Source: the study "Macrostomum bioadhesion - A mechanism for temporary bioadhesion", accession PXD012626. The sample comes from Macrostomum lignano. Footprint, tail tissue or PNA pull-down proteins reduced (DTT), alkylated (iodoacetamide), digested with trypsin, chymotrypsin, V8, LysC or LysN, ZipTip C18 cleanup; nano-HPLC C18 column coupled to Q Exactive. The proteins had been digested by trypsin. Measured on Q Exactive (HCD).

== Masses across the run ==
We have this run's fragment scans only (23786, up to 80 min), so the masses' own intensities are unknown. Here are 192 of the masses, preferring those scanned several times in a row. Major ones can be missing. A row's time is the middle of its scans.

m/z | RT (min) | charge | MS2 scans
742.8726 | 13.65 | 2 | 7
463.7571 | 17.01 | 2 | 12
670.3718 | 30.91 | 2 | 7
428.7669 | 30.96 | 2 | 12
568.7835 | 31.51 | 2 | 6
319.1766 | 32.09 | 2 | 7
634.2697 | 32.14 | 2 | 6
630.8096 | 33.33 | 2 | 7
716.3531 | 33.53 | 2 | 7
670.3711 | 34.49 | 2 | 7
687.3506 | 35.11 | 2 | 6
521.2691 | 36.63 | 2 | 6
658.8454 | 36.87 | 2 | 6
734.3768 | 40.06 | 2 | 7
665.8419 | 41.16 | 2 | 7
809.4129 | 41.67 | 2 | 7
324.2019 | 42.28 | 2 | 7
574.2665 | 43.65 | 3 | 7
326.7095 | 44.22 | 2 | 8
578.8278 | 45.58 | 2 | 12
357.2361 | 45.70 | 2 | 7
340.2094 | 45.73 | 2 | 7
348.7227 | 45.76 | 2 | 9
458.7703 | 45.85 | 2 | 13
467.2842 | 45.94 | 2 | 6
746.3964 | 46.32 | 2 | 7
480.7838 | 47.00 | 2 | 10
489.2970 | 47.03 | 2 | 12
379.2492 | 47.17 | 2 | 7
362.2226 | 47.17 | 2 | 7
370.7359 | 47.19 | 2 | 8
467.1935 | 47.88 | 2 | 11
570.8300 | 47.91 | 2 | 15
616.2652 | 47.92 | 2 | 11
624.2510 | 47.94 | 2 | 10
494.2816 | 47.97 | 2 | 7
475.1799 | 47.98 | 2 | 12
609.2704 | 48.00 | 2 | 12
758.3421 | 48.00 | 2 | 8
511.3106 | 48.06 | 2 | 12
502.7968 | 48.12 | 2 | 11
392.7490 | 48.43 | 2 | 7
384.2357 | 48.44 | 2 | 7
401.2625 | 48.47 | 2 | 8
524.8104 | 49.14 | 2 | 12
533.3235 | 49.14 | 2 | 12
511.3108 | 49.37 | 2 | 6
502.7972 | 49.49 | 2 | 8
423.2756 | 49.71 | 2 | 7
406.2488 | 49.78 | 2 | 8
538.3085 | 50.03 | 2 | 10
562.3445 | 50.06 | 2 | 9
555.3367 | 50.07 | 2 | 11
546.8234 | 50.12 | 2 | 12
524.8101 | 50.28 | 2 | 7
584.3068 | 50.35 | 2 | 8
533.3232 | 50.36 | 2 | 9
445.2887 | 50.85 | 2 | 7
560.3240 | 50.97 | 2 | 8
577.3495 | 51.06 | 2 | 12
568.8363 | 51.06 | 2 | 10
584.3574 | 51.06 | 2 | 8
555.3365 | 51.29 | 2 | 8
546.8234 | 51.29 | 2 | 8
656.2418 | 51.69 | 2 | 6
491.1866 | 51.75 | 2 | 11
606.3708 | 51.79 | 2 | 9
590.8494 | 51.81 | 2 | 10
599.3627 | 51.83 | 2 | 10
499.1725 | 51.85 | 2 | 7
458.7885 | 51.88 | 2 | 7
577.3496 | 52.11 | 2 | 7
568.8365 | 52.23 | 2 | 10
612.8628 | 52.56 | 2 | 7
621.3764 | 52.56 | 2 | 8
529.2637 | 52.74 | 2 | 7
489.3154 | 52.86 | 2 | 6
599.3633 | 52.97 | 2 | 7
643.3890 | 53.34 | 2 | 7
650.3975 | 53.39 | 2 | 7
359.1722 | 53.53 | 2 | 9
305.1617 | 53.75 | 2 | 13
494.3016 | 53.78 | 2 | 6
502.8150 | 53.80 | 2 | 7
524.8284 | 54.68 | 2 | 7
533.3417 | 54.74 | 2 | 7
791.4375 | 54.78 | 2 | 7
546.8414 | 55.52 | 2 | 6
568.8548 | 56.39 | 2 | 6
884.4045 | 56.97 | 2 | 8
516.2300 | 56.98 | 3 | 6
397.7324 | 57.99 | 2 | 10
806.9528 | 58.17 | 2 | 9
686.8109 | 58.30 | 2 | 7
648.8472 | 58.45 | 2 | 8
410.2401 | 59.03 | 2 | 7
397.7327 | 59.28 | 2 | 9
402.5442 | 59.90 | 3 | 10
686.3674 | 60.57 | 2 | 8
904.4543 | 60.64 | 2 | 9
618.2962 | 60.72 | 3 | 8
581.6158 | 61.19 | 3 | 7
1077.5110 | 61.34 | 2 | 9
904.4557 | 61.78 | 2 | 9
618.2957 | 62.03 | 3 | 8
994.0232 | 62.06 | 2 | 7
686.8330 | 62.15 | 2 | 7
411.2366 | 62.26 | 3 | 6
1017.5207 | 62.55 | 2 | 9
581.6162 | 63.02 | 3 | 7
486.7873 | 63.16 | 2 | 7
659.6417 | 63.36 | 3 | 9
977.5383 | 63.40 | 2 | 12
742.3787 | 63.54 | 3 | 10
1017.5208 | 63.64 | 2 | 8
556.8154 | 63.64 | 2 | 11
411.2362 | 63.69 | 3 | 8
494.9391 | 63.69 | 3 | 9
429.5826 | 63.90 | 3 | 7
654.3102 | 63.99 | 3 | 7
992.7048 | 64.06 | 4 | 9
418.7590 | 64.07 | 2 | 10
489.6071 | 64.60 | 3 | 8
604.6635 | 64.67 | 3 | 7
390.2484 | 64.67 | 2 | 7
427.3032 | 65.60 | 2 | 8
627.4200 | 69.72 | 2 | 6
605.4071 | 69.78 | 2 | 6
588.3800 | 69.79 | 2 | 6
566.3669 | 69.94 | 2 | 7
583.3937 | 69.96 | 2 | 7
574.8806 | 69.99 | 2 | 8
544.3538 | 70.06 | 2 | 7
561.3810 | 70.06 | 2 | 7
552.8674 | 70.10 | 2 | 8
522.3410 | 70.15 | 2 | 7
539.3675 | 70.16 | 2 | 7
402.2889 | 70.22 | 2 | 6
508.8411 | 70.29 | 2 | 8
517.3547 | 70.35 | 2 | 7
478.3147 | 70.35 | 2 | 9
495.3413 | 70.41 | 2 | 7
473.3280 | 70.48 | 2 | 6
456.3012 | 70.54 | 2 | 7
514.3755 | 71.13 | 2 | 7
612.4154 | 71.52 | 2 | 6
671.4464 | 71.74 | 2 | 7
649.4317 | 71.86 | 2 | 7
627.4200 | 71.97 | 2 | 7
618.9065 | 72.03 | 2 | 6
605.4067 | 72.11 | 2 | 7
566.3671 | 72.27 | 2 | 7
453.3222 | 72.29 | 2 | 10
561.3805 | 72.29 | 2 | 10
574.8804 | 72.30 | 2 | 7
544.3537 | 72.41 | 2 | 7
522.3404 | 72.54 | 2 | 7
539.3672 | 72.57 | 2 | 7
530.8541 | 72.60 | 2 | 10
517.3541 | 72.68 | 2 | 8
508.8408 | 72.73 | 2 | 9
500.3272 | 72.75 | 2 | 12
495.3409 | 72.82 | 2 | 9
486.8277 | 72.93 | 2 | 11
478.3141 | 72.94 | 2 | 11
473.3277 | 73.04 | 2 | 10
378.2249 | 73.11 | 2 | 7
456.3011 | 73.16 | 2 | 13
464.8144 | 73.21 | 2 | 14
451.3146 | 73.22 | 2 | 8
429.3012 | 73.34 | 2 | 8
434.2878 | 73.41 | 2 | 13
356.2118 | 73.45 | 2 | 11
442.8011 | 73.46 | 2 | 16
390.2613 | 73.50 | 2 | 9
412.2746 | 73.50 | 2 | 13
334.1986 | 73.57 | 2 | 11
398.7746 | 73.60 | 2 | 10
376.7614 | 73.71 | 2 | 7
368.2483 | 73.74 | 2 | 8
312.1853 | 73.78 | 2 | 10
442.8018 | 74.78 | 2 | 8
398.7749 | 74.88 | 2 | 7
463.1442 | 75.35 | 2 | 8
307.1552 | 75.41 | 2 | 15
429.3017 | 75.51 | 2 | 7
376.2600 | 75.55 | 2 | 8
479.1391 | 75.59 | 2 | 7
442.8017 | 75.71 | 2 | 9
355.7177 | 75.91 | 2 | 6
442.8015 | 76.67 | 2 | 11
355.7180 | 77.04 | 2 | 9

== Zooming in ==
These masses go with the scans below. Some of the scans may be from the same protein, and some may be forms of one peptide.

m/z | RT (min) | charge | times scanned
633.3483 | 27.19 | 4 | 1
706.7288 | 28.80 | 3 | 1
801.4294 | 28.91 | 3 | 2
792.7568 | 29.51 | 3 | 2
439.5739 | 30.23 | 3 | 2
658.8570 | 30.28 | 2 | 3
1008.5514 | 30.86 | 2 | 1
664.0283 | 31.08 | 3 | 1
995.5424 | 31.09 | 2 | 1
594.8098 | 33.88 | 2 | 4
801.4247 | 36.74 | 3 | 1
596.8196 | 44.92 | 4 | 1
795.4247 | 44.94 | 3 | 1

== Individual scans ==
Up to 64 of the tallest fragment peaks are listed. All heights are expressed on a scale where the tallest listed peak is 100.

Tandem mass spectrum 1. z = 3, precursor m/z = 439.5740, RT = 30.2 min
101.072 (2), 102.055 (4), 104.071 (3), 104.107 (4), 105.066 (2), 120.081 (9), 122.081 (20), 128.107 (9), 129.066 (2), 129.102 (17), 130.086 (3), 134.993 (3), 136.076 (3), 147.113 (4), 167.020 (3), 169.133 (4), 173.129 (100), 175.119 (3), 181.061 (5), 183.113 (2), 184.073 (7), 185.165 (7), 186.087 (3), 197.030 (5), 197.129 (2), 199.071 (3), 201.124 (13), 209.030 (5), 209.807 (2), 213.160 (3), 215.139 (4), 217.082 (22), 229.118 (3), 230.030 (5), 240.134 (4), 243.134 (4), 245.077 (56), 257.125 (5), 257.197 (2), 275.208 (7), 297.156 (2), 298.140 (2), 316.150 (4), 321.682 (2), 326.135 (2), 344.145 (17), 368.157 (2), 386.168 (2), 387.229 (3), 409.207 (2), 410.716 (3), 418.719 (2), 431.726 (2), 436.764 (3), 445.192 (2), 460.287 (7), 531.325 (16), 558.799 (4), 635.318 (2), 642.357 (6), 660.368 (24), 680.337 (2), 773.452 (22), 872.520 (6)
First choice: SIDEVIEAGQKK (99%)
Interpreted peaks: 147.113 y1 +K; 275.208 y2 +K; 460.287 y4 +GQ; 531.325 y5 +A; 660.368 y6 +E; 773.452 y7 +I; 387.229 y7(2+); 872.520 y8 +V; 436.764 y8(2+); 558.799 y10(2+) +DE; 201.124 b2 +SI; 316.150 b3 +D; 445.192 b4 +E; 129.102 y1-H2O; 130.086 y1-NH3; 257.197 y2-H2O; 642.357 y6-H2O; 321.682 y6-H2O(2+); 183.113 b2-H2O; 298.140 b3-H2O; 173.129 a2; 129.066 AG internal; 185.165 VI-CO internal; 186.087 GQ internal; 213.160 VI internal; 215.139 IE-CO internal; 217.082 DE-CO internal; 229.118 ID internal; 243.134 IE internal; 245.077 DE internal; 257.125 AGQ internal; 326.135 DEV-H2O internal; 344.145 DEV internal; 386.168 EAGQ internal; 101.072 immonium Q; 102.055 immonium E

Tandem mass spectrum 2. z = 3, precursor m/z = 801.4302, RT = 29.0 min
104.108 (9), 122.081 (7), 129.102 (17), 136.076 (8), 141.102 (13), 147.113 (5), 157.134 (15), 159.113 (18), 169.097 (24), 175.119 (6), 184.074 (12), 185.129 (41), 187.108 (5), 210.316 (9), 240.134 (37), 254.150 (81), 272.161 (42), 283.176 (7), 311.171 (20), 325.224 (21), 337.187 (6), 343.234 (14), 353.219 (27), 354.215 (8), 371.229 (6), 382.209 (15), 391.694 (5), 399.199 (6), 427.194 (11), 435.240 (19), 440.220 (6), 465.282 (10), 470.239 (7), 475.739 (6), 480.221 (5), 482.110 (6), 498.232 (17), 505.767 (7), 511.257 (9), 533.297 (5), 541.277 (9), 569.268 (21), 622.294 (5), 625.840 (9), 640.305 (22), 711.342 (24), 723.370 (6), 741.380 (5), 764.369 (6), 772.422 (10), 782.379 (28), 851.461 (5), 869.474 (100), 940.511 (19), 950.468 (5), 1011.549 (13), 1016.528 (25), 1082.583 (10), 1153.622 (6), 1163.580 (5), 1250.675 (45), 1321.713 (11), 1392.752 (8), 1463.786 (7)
First choice: LASVPSGGGAAAAAAPAAAAPPAAKEEK (99%)
Interpreted peaks: 147.113 y1 +K; 533.297 y4 +KEE; 772.422 y7 +PAA; 869.474 y8 +P; 435.240 y8(2+); 940.511 y9 +A; 1011.549 y10 +A; 1082.583 y11 +A; 1153.622 y12 +A; 1250.675 y13 +P; 625.840 y13(2+); 1321.713 y14 +A; 1392.752 y15 +A; 1463.786 y16 +A; 1016.528 y24(2+); 185.129 b2 +LA; 272.161 b3 +S; 371.229 b4 +V; 129.102 y1-H2O; 851.461 y8-H2O; 254.150 b3-H2O; 353.219 b4-H2O; 157.134 a2; 343.234 a4; 141.102 AP-CO internal; 159.113 SV-CO internal; 169.097 AP internal; 187.108 SV internal; 240.134 AAP internal; 311.171 AAAP internal; 337.187 AAPP internal; 382.209 PAAAA internal; 427.194 PSGGGA internal; 465.282 PPAAK internal

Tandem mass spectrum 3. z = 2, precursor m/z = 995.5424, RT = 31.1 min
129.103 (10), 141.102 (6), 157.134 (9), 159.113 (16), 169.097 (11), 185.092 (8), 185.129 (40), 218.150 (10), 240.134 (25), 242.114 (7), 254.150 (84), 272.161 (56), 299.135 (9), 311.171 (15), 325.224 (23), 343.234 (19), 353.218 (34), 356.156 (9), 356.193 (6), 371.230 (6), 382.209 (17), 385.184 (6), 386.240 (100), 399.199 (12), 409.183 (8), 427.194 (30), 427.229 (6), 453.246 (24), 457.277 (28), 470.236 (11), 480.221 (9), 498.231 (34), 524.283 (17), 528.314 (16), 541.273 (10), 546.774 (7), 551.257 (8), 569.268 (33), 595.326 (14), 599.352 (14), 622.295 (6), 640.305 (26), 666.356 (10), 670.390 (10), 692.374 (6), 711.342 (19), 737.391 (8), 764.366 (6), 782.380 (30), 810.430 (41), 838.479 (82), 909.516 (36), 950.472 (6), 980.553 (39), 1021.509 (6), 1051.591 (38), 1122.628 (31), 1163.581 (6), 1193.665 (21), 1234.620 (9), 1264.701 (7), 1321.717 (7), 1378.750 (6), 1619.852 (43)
First choice: LASVPSGGGAAAAAAPAAAAAPAAK (99%)
Interpreted peaks: 218.150 y2 +AK; 386.240 y4 +PA; 457.277 y5 +A; 528.314 y6 +A; 599.352 y7 +A; 670.390 y8 +A; 838.479 y10 +PA; 909.516 y11 +A; 980.553 y12 +A; 1051.591 y13 +A; 1122.628 y14 +A; 1193.665 y15 +A; 1264.701 y16 +A; 1321.717 y17 +G; 1378.750 y18 +G; 1619.852 y21 +PSG; 810.430 y21(2+); 185.129 b2 +LA; 272.161 b3 +S; 371.230 b4 +V; 129.103 y1-H2O; 254.150 b3-H2O; 353.218 b4-H2O; 157.134 a2; 343.234 a4; 141.102 AP-CO internal; 169.097 AP internal; 185.092 PS internal; 240.134 AAP internal; 242.114 PSG internal; 299.135 PSGG internal; 311.171 AAAP internal; 356.156 PSGGG internal; 382.209 PAAAA internal; 427.194 PSGGGA internal; 453.246 PAAAAA internal

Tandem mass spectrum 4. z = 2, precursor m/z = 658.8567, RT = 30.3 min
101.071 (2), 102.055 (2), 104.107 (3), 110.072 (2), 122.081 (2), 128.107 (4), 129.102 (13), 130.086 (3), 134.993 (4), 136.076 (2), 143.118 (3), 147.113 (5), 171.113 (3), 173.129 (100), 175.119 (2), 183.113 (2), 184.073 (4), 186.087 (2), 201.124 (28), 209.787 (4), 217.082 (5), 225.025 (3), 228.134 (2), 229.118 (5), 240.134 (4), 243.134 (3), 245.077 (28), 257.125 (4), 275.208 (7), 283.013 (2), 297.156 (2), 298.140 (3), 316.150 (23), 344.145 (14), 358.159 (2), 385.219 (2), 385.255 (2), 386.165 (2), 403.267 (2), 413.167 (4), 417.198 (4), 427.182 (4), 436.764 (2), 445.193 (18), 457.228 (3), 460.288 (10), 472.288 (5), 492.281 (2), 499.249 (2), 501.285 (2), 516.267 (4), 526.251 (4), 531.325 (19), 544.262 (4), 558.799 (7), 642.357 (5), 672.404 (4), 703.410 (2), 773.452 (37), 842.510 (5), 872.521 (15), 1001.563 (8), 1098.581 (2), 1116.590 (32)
The same neutral mass as scan 1, at another charge and at about the same time. Recurring here: scan 1's y1, y2, y4, y5, y7, y8, y8(2+) and y10(2+).
First choice: SIDEVIEAGQKK (99%)
Interpreted peaks: 147.113 y1 +K; 275.208 y2 +K; 403.267 y3 +Q; 460.288 y4 +G; 531.325 y5 +A; 773.452 y7 +IE; 872.521 y8 +V; 436.764 y8(2+); 1001.563 y9 +E; 501.285 y9(2+); 1116.590 y10 +D; 558.799 y10(2+); 201.124 b2 +SI; 316.150 b3 +D; 445.193 b4 +E; 544.262 b5 +V; 129.102 y1-H2O; 130.086 y1-NH3; 385.255 y3-H2O; 642.357 y6-H2O; 492.281 y9-H2O(2+); 1098.581 y10-H2O; 183.113 b2-H2O; 298.140 b3-H2O; 427.182 b4-H2O; 526.251 b5-H2O; 173.129 a2; 417.198 a4; 516.267 a5; 186.087 GQ internal; 217.082 DE-CO internal; 229.118 ID internal; 243.134 IE internal; 245.077 DE internal; 257.125 AGQ internal; 344.145 DEV internal; 358.159 IDE internal; 385.219 AGQK internal; 386.165 EAGQ internal; 457.228 IDEV internal; 101.071 immonium Q; 102.055 immonium E

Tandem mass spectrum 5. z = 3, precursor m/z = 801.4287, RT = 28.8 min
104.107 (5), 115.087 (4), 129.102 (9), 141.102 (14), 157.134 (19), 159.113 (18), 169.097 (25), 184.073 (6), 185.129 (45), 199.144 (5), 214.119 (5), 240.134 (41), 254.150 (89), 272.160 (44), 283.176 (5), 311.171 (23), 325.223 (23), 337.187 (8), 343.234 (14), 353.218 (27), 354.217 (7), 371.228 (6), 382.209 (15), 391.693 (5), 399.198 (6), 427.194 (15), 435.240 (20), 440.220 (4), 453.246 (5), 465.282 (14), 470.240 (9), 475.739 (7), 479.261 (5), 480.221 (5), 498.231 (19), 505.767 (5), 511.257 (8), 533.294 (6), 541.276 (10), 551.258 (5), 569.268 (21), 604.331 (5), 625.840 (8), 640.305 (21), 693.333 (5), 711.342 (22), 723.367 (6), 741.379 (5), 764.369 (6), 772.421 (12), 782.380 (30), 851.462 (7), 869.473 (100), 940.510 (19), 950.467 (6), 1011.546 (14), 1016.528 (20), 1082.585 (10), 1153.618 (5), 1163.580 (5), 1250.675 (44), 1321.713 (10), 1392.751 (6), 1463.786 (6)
Same precursor as scan 2 and at about the same time. The peaks in common include that scan's y11, y12, y13, y13(2+), y14, y15, y16 and y24(2+).
First choice: LASVPSGGGAAAAAAPAAAAPPAAKEEK (99%)
Interpreted peaks: 533.294 y4; 604.331 y5 +A; 772.421 y7 +PA; 869.473 y8 +P; 435.240 y8(2+); 940.510 y9 +A; 1011.546 y10 +A; 1082.585 y11 +A; 1153.618 y12 +A; 1250.675 y13 +P; 625.840 y13(2+); 1321.713 y14 +A; 1392.751 y15 +A; 1463.786 y16 +A; 1016.528 y24(2+); 185.129 b2 +LA; 272.160 b3 +S; 371.228 b4 +V; 129.102 y1-H2O; 851.462 y8-H2O; 254.150 b3-H2O; 353.218 b4-H2O; 157.134 a2; 343.234 a4; 141.102 AP-CO internal; 169.097 AP internal; 214.119 AAA internal; 240.134 AAP internal; 311.171 AAAP internal; 337.187 AAPP internal; 382.209 PAAAA internal; 427.194 PSGGGA internal; 465.282 PPAAK internal; 479.261 PAAAAP internal

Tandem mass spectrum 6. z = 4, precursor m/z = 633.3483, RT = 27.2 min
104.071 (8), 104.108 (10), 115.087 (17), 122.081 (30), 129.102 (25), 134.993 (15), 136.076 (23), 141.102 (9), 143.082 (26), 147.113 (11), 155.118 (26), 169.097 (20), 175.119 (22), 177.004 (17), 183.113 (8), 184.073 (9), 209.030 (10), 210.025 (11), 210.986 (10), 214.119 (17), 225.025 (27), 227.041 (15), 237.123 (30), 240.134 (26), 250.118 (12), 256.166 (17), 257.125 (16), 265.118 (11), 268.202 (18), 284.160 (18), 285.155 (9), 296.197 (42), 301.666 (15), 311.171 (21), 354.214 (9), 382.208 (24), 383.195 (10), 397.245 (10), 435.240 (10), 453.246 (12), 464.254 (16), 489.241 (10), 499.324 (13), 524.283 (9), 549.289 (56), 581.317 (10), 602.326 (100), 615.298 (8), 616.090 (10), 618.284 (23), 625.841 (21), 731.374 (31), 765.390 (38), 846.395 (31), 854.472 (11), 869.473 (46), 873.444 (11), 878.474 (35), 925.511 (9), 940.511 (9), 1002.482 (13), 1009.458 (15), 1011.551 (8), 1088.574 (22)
Compared with scan 2, this peptide measures about 128.10 Da heavier. Shared peaks include that scan's y1, y8, y8(2+), y9, y10 and y13(2+). Shifted by that mass: scan 2's b4 to 499.324 (b5 here).
First choice: KLASVPSGGGAAAAAAPAAAAPPAAKEEK (90%)
Interpreted peaks: 147.113 y1 +K; 869.473 y8; 435.240 y8(2+); 940.511 y9 +A; 1011.551 y10 +A; 625.841 y13(2+) +PAA; 499.324 b5; 854.472 b10; 925.511 b11 +A; 129.102 y1-H2O; 296.197 b3-NH3

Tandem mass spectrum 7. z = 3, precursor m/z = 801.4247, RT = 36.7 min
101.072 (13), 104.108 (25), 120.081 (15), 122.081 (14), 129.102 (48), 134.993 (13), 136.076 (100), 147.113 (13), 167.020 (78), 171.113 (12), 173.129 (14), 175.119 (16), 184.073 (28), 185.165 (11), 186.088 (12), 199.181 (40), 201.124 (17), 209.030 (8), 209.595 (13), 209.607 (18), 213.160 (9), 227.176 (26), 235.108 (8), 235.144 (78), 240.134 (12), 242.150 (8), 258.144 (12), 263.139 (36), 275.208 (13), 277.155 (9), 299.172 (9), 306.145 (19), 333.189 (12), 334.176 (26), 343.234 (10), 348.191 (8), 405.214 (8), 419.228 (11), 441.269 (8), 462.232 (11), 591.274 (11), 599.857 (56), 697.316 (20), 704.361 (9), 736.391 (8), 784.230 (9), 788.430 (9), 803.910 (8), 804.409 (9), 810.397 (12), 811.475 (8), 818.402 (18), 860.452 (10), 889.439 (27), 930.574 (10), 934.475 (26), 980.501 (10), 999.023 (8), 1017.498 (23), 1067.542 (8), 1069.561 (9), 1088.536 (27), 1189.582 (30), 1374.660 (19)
First choice: YVAAYLLASM(+15.99)GGQEPTKDTIKK as its M+2 isotope (90%)
Interpreted peaks: 147.113 y1 +K; 275.208 y2 +K; 803.910 y15(2+); 860.452 y16(2+) +L; 1069.561 y20(2+); 263.139 b2 +YV; 334.176 b3 +A; 405.214 b4 +A; 129.102 y1-H2O; 235.144 a2; 242.150 VAA internal; 306.145 AAY internal; 343.234 TIK internal; 348.191 AYL internal; 419.228 AAYL internal; 101.072 immonium Q; 136.076 immonium Y; 804.409 y15(2+)+i

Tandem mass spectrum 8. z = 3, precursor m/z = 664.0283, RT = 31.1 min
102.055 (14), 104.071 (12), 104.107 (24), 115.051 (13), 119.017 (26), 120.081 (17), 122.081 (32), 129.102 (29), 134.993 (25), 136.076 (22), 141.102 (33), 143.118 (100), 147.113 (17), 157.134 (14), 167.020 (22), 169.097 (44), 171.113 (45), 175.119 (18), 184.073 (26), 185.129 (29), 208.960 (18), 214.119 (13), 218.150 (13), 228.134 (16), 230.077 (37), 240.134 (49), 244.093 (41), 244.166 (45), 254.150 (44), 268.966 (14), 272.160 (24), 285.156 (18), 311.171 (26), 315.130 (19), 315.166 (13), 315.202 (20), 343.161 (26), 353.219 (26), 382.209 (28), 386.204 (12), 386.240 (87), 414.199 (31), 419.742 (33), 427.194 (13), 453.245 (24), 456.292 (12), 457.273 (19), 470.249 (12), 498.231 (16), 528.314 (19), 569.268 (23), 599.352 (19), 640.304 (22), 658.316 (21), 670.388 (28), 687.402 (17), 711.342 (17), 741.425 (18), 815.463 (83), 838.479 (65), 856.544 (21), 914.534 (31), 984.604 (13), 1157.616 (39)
The same neutral mass as scan 3, in a different charge state and at about the same time. The peaks in common include scan 3's b3, y2, y4, y5, y6, y7, y8 and y10.
First choice: LASVPSGGGAAAAAAPAAAAAPAAK (90%)
Interpreted peaks: 147.113 y1 +K; 218.150 y2 +A; 386.240 y4 +PA; 457.273 y5 +A; 528.314 y6 +A; 599.352 y7 +A; 670.388 y8 +A; 741.425 y9 +A; 838.479 y10 +P; 419.742 y10(2+); 185.129 b2 +LA; 272.160 b3 +S; 129.102 y1-H2O; 254.150 b3-H2O; 353.219 b4-H2O; 157.134 a2; 244.166 a3; 214.119 AAA internal; 240.134 AAP internal; 311.171 AAAP internal; 382.209 PAAAA internal; 427.194 PSGGGA internal; 453.245 PAAAAA internal
Apparently also in the isolation window: AVGGEVGATASLAPK (2+), giving 171.113 b2; 228.134 b3; 285.156 b4; 315.202 y3; 414.199 b5; 687.402 y7; 815.463 y9; 914.534 y10; 1157.616 y13

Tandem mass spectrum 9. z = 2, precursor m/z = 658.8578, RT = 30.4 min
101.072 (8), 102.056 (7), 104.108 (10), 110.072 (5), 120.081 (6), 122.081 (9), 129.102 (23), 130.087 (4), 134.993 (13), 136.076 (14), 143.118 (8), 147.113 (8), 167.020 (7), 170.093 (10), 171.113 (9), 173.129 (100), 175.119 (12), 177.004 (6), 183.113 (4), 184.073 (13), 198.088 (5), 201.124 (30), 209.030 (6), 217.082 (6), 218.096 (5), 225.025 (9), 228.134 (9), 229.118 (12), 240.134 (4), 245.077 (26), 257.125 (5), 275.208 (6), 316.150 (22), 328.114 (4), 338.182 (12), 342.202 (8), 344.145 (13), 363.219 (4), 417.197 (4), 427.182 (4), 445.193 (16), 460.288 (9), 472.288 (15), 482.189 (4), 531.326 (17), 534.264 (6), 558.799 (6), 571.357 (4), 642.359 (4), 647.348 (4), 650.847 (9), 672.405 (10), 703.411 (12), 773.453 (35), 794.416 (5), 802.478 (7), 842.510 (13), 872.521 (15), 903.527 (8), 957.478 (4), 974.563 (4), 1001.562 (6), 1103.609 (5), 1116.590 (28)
The same neutral mass as scan 1, at another charge and at about the same time. The peaks in common include that scan's b4, y1, y2, y4, y5, y7, y8 and y10(2+).
First choice: SIDEVIEAGQKK (99%)
Interpreted peaks: 147.113 y1 +K; 275.208 y2 +K; 460.288 y4 +GQ; 531.326 y5 +A; 773.453 y7 +IE; 872.521 y8 +V; 1001.562 y9 +E; 1116.590 y10 +D; 558.799 y10(2+); 201.124 b2 +SI; 316.150 b3 +D; 445.193 b4 +E; 129.102 y1-H2O; 130.087 y1-NH3; 642.359 y6-H2O; 183.113 b2-H2O; 427.182 b4-H2O; 173.129 a2; 417.197 a4; 217.082 DE-CO internal; 229.118 ID internal; 245.077 DE internal; 257.125 AGQ internal; 342.202 EVI internal; 344.145 DEV internal; 101.072 immonium Q; 102.056 immonium E

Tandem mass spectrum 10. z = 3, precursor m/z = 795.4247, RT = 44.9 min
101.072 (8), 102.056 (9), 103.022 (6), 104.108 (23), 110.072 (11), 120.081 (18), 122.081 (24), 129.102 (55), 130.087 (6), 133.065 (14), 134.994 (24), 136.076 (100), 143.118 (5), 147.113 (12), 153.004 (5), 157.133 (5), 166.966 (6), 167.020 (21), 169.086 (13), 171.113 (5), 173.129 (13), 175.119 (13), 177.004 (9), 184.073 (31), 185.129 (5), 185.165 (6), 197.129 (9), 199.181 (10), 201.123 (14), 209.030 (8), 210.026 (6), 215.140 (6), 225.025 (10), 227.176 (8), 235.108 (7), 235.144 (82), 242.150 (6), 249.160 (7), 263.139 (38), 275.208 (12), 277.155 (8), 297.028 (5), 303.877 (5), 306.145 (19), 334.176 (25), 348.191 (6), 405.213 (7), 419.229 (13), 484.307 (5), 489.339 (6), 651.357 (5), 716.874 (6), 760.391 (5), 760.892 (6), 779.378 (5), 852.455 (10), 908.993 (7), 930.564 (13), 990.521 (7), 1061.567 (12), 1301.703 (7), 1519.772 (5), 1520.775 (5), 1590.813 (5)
First choice: YVAAYLLASMGGQEPTKDTIKK (99%)
Interpreted peaks: 147.113 y1 +K; 275.208 y2 +K; 489.339 y4 +TI; 930.564 y8; 1301.703 y12; 651.357 y12(2+); 716.874 y13(2+) +M; 1519.772 y14 +S; 760.391 y14(2+); 1590.813 y15 +A; 852.455 y16(2+) +L; 908.993 y17(2+) +L; 990.521 y18(2+) +Y; 1061.567 y20(2+) +AA; 263.139 b2 +YV; 334.176 b3 +A; 405.213 b4 +A; 129.102 y1-H2O; 130.087 y1-NH3; 235.144 a2; 143.118 VA-CO internal; 157.133 LA-CO internal; 171.113 VA internal; 185.129 LA internal; 197.129 TI-H2O internal; 199.181 LL-CO internal; 215.140 TI internal; 227.176 LL internal; 235.108 AY internal; 242.150 VAA internal; 249.160 YL-CO internal; 277.155 YL internal; 306.145 AAY internal; 348.191 AYL internal; 419.229 AAYL internal; 101.072 immonium Q; 102.056 immonium E; 136.076 immonium Y; 760.892 y14(2+)+i; 1520.775 y14+i

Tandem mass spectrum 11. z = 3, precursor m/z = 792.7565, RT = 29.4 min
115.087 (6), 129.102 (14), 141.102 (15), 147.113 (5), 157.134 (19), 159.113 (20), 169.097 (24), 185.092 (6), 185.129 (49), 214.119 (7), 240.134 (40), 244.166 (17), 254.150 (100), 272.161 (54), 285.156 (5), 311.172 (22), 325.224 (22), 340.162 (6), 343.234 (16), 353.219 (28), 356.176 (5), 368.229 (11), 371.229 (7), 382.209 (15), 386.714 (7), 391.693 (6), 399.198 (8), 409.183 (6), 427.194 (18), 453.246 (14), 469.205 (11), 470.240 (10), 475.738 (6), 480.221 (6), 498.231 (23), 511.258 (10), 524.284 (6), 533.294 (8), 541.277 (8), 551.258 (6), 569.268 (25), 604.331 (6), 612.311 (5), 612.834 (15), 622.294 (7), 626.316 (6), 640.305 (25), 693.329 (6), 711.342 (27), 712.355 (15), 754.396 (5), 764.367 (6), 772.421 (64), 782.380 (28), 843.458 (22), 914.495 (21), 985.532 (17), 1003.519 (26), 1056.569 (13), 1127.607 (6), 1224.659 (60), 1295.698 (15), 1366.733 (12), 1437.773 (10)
Compared with scan 3, this peptide measures about 386.18 Da heavier. Shared peaks include that scan's b2, b3 and b4. Moved by the same mass: scan 3's y2 to 604.331 (y5 here), y4 to 772.421 (y7 here), y5 to 843.458 (y8 here), y6 to 914.495 (y9 here), y7 to 985.532 (y10 here).
First choice: LASVPSGGGAAAAAAPAAAAAPAAKEEK (99%)
Interpreted peaks: 147.113 y1 +K; 533.294 y4 +KEE; 604.331 y5 +A; 772.421 y7 +PA; 386.714 y7(2+); 843.458 y8 +A; 914.495 y9 +A; 985.532 y10 +A; 1056.569 y11 +A; 1127.607 y12 +A; 1224.659 y13 +P; 612.834 y13(2+); 1295.698 y14 +A; 1366.733 y15 +A; 1437.773 y16 +A; 1003.519 y24(2+); 185.129 b2 +LA; 272.161 b3 +S; 371.229 b4 +V; 129.102 y1-H2O; 254.150 b3-H2O; 353.219 b4-H2O; 157.134 a2; 244.166 a3; 343.234 a4; 141.102 AP-CO internal; 169.097 AP internal; 185.092 PS internal; 214.119 AAA internal; 240.134 AAP internal; 285.156 AAAA internal; 311.172 AAAP internal; 368.229 PAAK internal; 382.209 PAAAA internal; 427.194 PSGGGA internal; 453.246 PAAAAA internal; 626.316 PAAKEE internal

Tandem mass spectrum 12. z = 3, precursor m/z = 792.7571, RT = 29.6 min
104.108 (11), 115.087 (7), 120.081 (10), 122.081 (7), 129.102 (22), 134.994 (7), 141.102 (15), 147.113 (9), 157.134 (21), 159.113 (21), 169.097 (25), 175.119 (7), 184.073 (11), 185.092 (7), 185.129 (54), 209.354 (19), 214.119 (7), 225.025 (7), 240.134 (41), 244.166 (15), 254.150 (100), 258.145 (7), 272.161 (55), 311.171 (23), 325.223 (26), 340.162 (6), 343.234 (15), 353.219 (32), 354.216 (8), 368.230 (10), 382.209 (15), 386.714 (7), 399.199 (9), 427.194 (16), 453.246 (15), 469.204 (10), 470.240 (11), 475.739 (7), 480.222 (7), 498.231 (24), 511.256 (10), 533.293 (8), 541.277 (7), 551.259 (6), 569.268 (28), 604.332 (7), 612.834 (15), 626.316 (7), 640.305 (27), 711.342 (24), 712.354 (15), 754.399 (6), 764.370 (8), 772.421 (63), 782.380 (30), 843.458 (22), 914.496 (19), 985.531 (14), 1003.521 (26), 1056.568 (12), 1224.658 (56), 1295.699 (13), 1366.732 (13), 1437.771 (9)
Same precursor as scan 11 and at about the same time. Shared peaks include that scan's y10, y11, y13, y13(2+), y14, y15, y16 and y24(2+).
First choice: LASVPSGGGAAAAAAPAAAAAPAAKEEK (99%)
Interpreted peaks: 147.113 y1 +K; 533.293 y4 +KEE; 604.332 y5 +A; 772.421 y7 +PA; 386.714 y7(2+); 843.458 y8 +A; 914.496 y9 +A; 985.531 y10 +A; 1056.568 y11 +A; 1224.658 y13 +PA; 612.834 y13(2+); 1295.699 y14 +A; 1366.732 y15 +A; 1437.771 y16 +A; 1003.521 y24(2+); 185.129 b2 +LA; 272.161 b3 +S; 129.102 y1-H2O; 258.145 y2-H2O; 254.150 b3-H2O; 353.219 b4-H2O; 157.134 a2; 244.166 a3; 141.102 AP-CO internal; 169.097 AP internal; 185.092 PS internal; 214.119 AAA internal; 240.134 AAP internal; 311.171 AAAP internal; 368.230 PAAK internal; 382.209 PAAAA internal; 427.194 PSGGGA internal; 453.246 PAAAAA internal; 626.316 PAAKEE internal

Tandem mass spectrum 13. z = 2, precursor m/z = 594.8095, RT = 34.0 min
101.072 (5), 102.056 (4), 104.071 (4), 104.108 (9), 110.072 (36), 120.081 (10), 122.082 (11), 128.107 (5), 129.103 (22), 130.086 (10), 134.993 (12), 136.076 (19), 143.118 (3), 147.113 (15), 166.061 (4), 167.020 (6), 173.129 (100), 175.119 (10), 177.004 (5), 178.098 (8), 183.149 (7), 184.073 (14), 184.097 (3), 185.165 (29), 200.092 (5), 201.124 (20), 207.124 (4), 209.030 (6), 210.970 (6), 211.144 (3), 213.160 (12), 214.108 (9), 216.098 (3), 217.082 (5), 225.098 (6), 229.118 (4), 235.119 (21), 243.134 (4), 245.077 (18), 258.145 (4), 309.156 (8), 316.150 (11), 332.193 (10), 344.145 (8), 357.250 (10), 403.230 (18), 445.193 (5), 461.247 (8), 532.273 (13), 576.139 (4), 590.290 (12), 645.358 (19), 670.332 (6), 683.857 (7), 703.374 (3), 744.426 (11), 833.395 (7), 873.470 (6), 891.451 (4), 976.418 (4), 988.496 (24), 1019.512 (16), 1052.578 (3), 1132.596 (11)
Compared with scan 4, this peptide measures about 128.09 Da lighter. Recurring here: scan 4's b2, b3, b4 and y1. Moved by the same mass: that scan's y4 to 332.193 (y3 here), y5 to 403.230 (y4 here), y7 to 645.358 (y6 here), y8 to 744.426 (y7 here), y9 to 873.470 (y8 here).
First choice: SIDEVIEAGQK (99%)
Interpreted peaks: 147.113 y1 +K; 332.193 y3 +GQ; 403.230 y4 +A; 532.273 y5 +E; 645.358 y6 +I; 744.426 y7 +V; 873.470 y8 +E; 988.496 y9 +D; 201.124 b2 +SI; 316.150 b3 +D; 445.193 b4 +E; 129.103 y1-H2O; 130.086 y1-NH3; 258.145 y2-NH3; 173.129 a2; 344.145 DEV internal; 101.072 immonium Q; 102.056 immonium E
Apparently also in the isolation window: VLTTPHLGASTIEAQSR (3+), giving 175.119 y1; 213.160 b2; 461.247 y4; 590.290 y5; 703.374 y6; 891.451 y8; 1019.512 y10; 1132.596 y11

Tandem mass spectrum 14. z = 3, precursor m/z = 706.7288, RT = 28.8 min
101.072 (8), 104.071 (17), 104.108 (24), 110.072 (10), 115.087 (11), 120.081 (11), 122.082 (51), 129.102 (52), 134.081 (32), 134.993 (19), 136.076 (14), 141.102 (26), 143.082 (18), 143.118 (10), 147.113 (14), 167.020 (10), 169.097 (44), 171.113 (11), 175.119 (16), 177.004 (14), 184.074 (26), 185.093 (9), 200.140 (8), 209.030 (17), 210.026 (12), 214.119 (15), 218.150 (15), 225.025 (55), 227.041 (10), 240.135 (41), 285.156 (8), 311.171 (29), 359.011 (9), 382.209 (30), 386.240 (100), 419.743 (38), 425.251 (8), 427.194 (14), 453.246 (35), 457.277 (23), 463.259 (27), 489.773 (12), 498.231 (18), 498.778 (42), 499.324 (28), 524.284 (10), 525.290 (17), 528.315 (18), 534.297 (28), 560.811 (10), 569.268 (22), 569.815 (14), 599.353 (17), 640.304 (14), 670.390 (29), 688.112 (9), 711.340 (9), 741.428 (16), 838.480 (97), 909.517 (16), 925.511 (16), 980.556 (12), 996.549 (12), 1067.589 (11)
Compared with scan 3, the neutral mass is about 128.09 Da heavier. Shared peaks include scan 3's y4, y5, y6, y7, y8, y10, y11 and y12. Moved by the same mass: scan 3's b4 to 499.324 (b5 here).
First choice: KLASVPSGGGAAAAAAPAAAAAPAAK (99%)
Interpreted peaks: 147.113 y1 +K; 218.150 y2 +A; 386.240 y4 +PA; 457.277 y5 +A; 528.315 y6 +A; 599.353 y7 +A; 670.390 y8 +A; 741.428 y9 +A; 838.480 y10 +P; 419.743 y10(2+); 909.517 y11 +A; 980.556 y12 +A; 499.324 b5; 925.511 b11; 463.259 b11(2+); 996.549 b12 +A; 498.778 b12(2+); 1067.589 b13 +A; 534.297 b13(2+); 569.815 b14(2+) +A; 129.102 y1-H2O; 200.140 y2-H2O; 489.773 b12-H2O(2+); 525.290 b13-H2O(2+); 560.811 b14-H2O(2+); 115.087 AA-CO internal; 141.102 AP-CO internal; 143.082 AA internal; 169.097 AP internal; 185.093 PS internal; 214.119 AAA internal; 240.135 AAP internal; 285.156 AAAA internal; 311.171 AAAP internal; 382.209 PAAAA internal; 427.194 PSGGGA internal; 453.246 PAAAAA internal

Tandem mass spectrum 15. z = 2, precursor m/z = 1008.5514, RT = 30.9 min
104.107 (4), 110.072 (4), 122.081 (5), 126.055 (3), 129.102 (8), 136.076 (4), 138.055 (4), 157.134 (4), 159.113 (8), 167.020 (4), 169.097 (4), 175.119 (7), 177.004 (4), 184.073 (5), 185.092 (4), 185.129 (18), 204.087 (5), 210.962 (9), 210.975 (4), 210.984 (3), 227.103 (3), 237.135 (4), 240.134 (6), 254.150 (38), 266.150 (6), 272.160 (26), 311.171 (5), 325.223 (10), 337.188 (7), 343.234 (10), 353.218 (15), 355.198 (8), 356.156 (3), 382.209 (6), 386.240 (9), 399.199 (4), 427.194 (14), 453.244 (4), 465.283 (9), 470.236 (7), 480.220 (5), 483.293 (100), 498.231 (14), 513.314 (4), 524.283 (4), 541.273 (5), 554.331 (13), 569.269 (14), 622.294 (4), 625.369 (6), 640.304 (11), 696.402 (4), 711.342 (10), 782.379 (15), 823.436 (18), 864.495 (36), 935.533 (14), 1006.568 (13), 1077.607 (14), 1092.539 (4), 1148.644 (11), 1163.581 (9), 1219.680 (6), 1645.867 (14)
Against scan 5, this peptide measures about 386.18 Da lighter. Shared peaks include scan 5's b2 and b3. Moved by the same mass: scan 5's y7 to 386.240 (y4 here), y8 to 483.293 (y5 here), y9 to 554.331 (y6 here), y10 to 625.369 (y7 here), y11 to 696.402 (y8 here).
First choice: LASVPSGGGAAAAAAPAAAAPPAAK (99%)
Interpreted peaks: 386.240 y4; 483.293 y5 +P; 554.331 y6 +A; 625.369 y7 +A; 696.402 y8 +A; 864.495 y10 +PA; 935.533 y11 +A; 1006.568 y12 +A; 1077.607 y13 +A; 1148.644 y14 +A; 1219.680 y15 +A; 1645.867 y21; 823.436 y21(2+); 185.129 b2 +LA; 272.160 b3 +S; 129.102 y1-H2O; 254.150 b3-H2O; 353.218 b4-H2O; 157.134 a2; 169.097 AP internal; 185.092 PS internal; 240.134 AAP internal; 266.150 APP internal; 311.171 AAAP internal; 337.188 AAPP internal; 355.198 ASVP internal; 356.156 PSGGG internal; 382.209 PAAAA internal; 427.194 PSGGGA internal

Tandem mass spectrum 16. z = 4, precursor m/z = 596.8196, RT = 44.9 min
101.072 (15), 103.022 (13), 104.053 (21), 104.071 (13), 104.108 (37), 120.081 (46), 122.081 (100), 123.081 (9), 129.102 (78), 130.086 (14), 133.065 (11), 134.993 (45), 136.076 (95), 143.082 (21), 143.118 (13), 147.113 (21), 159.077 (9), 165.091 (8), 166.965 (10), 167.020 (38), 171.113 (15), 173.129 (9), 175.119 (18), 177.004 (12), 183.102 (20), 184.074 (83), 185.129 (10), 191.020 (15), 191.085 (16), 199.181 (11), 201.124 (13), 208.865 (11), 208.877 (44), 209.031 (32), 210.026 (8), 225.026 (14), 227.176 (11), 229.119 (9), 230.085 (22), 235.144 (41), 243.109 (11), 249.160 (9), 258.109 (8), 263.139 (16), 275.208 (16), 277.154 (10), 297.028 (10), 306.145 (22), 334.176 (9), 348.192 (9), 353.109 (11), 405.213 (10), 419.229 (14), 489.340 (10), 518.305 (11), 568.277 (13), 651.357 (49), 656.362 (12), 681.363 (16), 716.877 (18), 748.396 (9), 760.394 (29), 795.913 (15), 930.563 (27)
Same neutral mass as scan 10, in a different charge state and at about the same time. Recurring here: that scan's b4, y1, y2, y4, y8, y12(2+), y13(2+) and y14(2+).
First choice: YVAAYLLASMGGQEPTKDTIKK (99%)
Interpreted peaks: 147.113 y1 +K; 275.208 y2 +K; 489.340 y4 +TI; 930.563 y8; 651.357 y12(2+); 716.877 y13(2+) +M; 760.394 y14(2+) +S; 795.913 y15(2+) +A; 263.139 b2 +YV; 334.176 b3 +A; 405.213 b4 +A; 568.277 b5 +Y; 681.363 b6 +L; 129.102 y1-H2O; 130.086 y1-NH3; 235.144 a2; 243.109 GGQ internal; 306.145 AAY internal; 348.192 AYL internal; 419.229 AAYL internal; 656.362 PTKDTI internal; 101.072 immonium Q; 104.053 immonium M; 136.076 immonium Y

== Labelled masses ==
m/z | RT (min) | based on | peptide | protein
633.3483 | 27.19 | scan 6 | KLASVPSGGGAAAAAAPAAAAPPAAKEEK | a variant or close relative of Large ribosomal subunit protein P2 (A0A267EPU5)
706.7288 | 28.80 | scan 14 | KLASVPSGGGAAAAAAPAAAAAPAAK | Large ribosomal subunit protein P2 (A0A267EPU5)
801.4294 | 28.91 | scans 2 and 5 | LASVPSGGGAAAAAAPAAAAPPAAKEEK | a variant or close relative of Large ribosomal subunit protein P2 (A0A267EPU5)
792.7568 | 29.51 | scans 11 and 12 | LASVPSGGGAAAAAAPAAAAAPAAKEEK | Large ribosomal subunit protein P2 (A0A267EPU5)
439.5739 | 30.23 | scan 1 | SIDEVIEAGQKK | Large ribosomal subunit protein P2 (A0A267EPU5)
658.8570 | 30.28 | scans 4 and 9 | SIDEVIEAGQKK | Large ribosomal subunit protein P2 (A0A267EPU5)
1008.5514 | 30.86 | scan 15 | LASVPSGGGAAAAAAPAAAAPPAAK | a variant or close relative of Large ribosomal subunit protein P2 (A0A267EPU5)
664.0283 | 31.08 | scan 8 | LASVPSGGGAAAAAAPAAAAAPAAK | Large ribosomal subunit protein P2 (A0A267EPU5)
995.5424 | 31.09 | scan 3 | LASVPSGGGAAAAAAPAAAAAPAAK | Large ribosomal subunit protein P2 (A0A267EPU5)
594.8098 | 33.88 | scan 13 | SIDEVIEAGQK | Large ribosomal subunit protein P2 (A0A267EPU5)
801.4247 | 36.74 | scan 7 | YVAAYLLASM(+15.99)GGQEPTKDTIKK as its M+2 isotope | Large ribosomal subunit protein P2 (A0A267EPU5)
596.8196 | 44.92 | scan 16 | YVAAYLLASMGGQEPTKDTIKK | Large ribosomal subunit protein P2 (A0A267EPU5)
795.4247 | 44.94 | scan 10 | YVAAYLLASMGGQEPTKDTIKK | Large ribosomal subunit protein P2 (A0A267EPU5)

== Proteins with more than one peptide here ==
- Scans 1, 2, 3, 4, 5, 6, 7, 8, 9, 10, 11, 12, 13, 14, 15 and 16: 9 peptides of Large ribosomal subunit protein P2 (BOX15_Mlig024093g1, A0A267EPU5) or of its close relatives.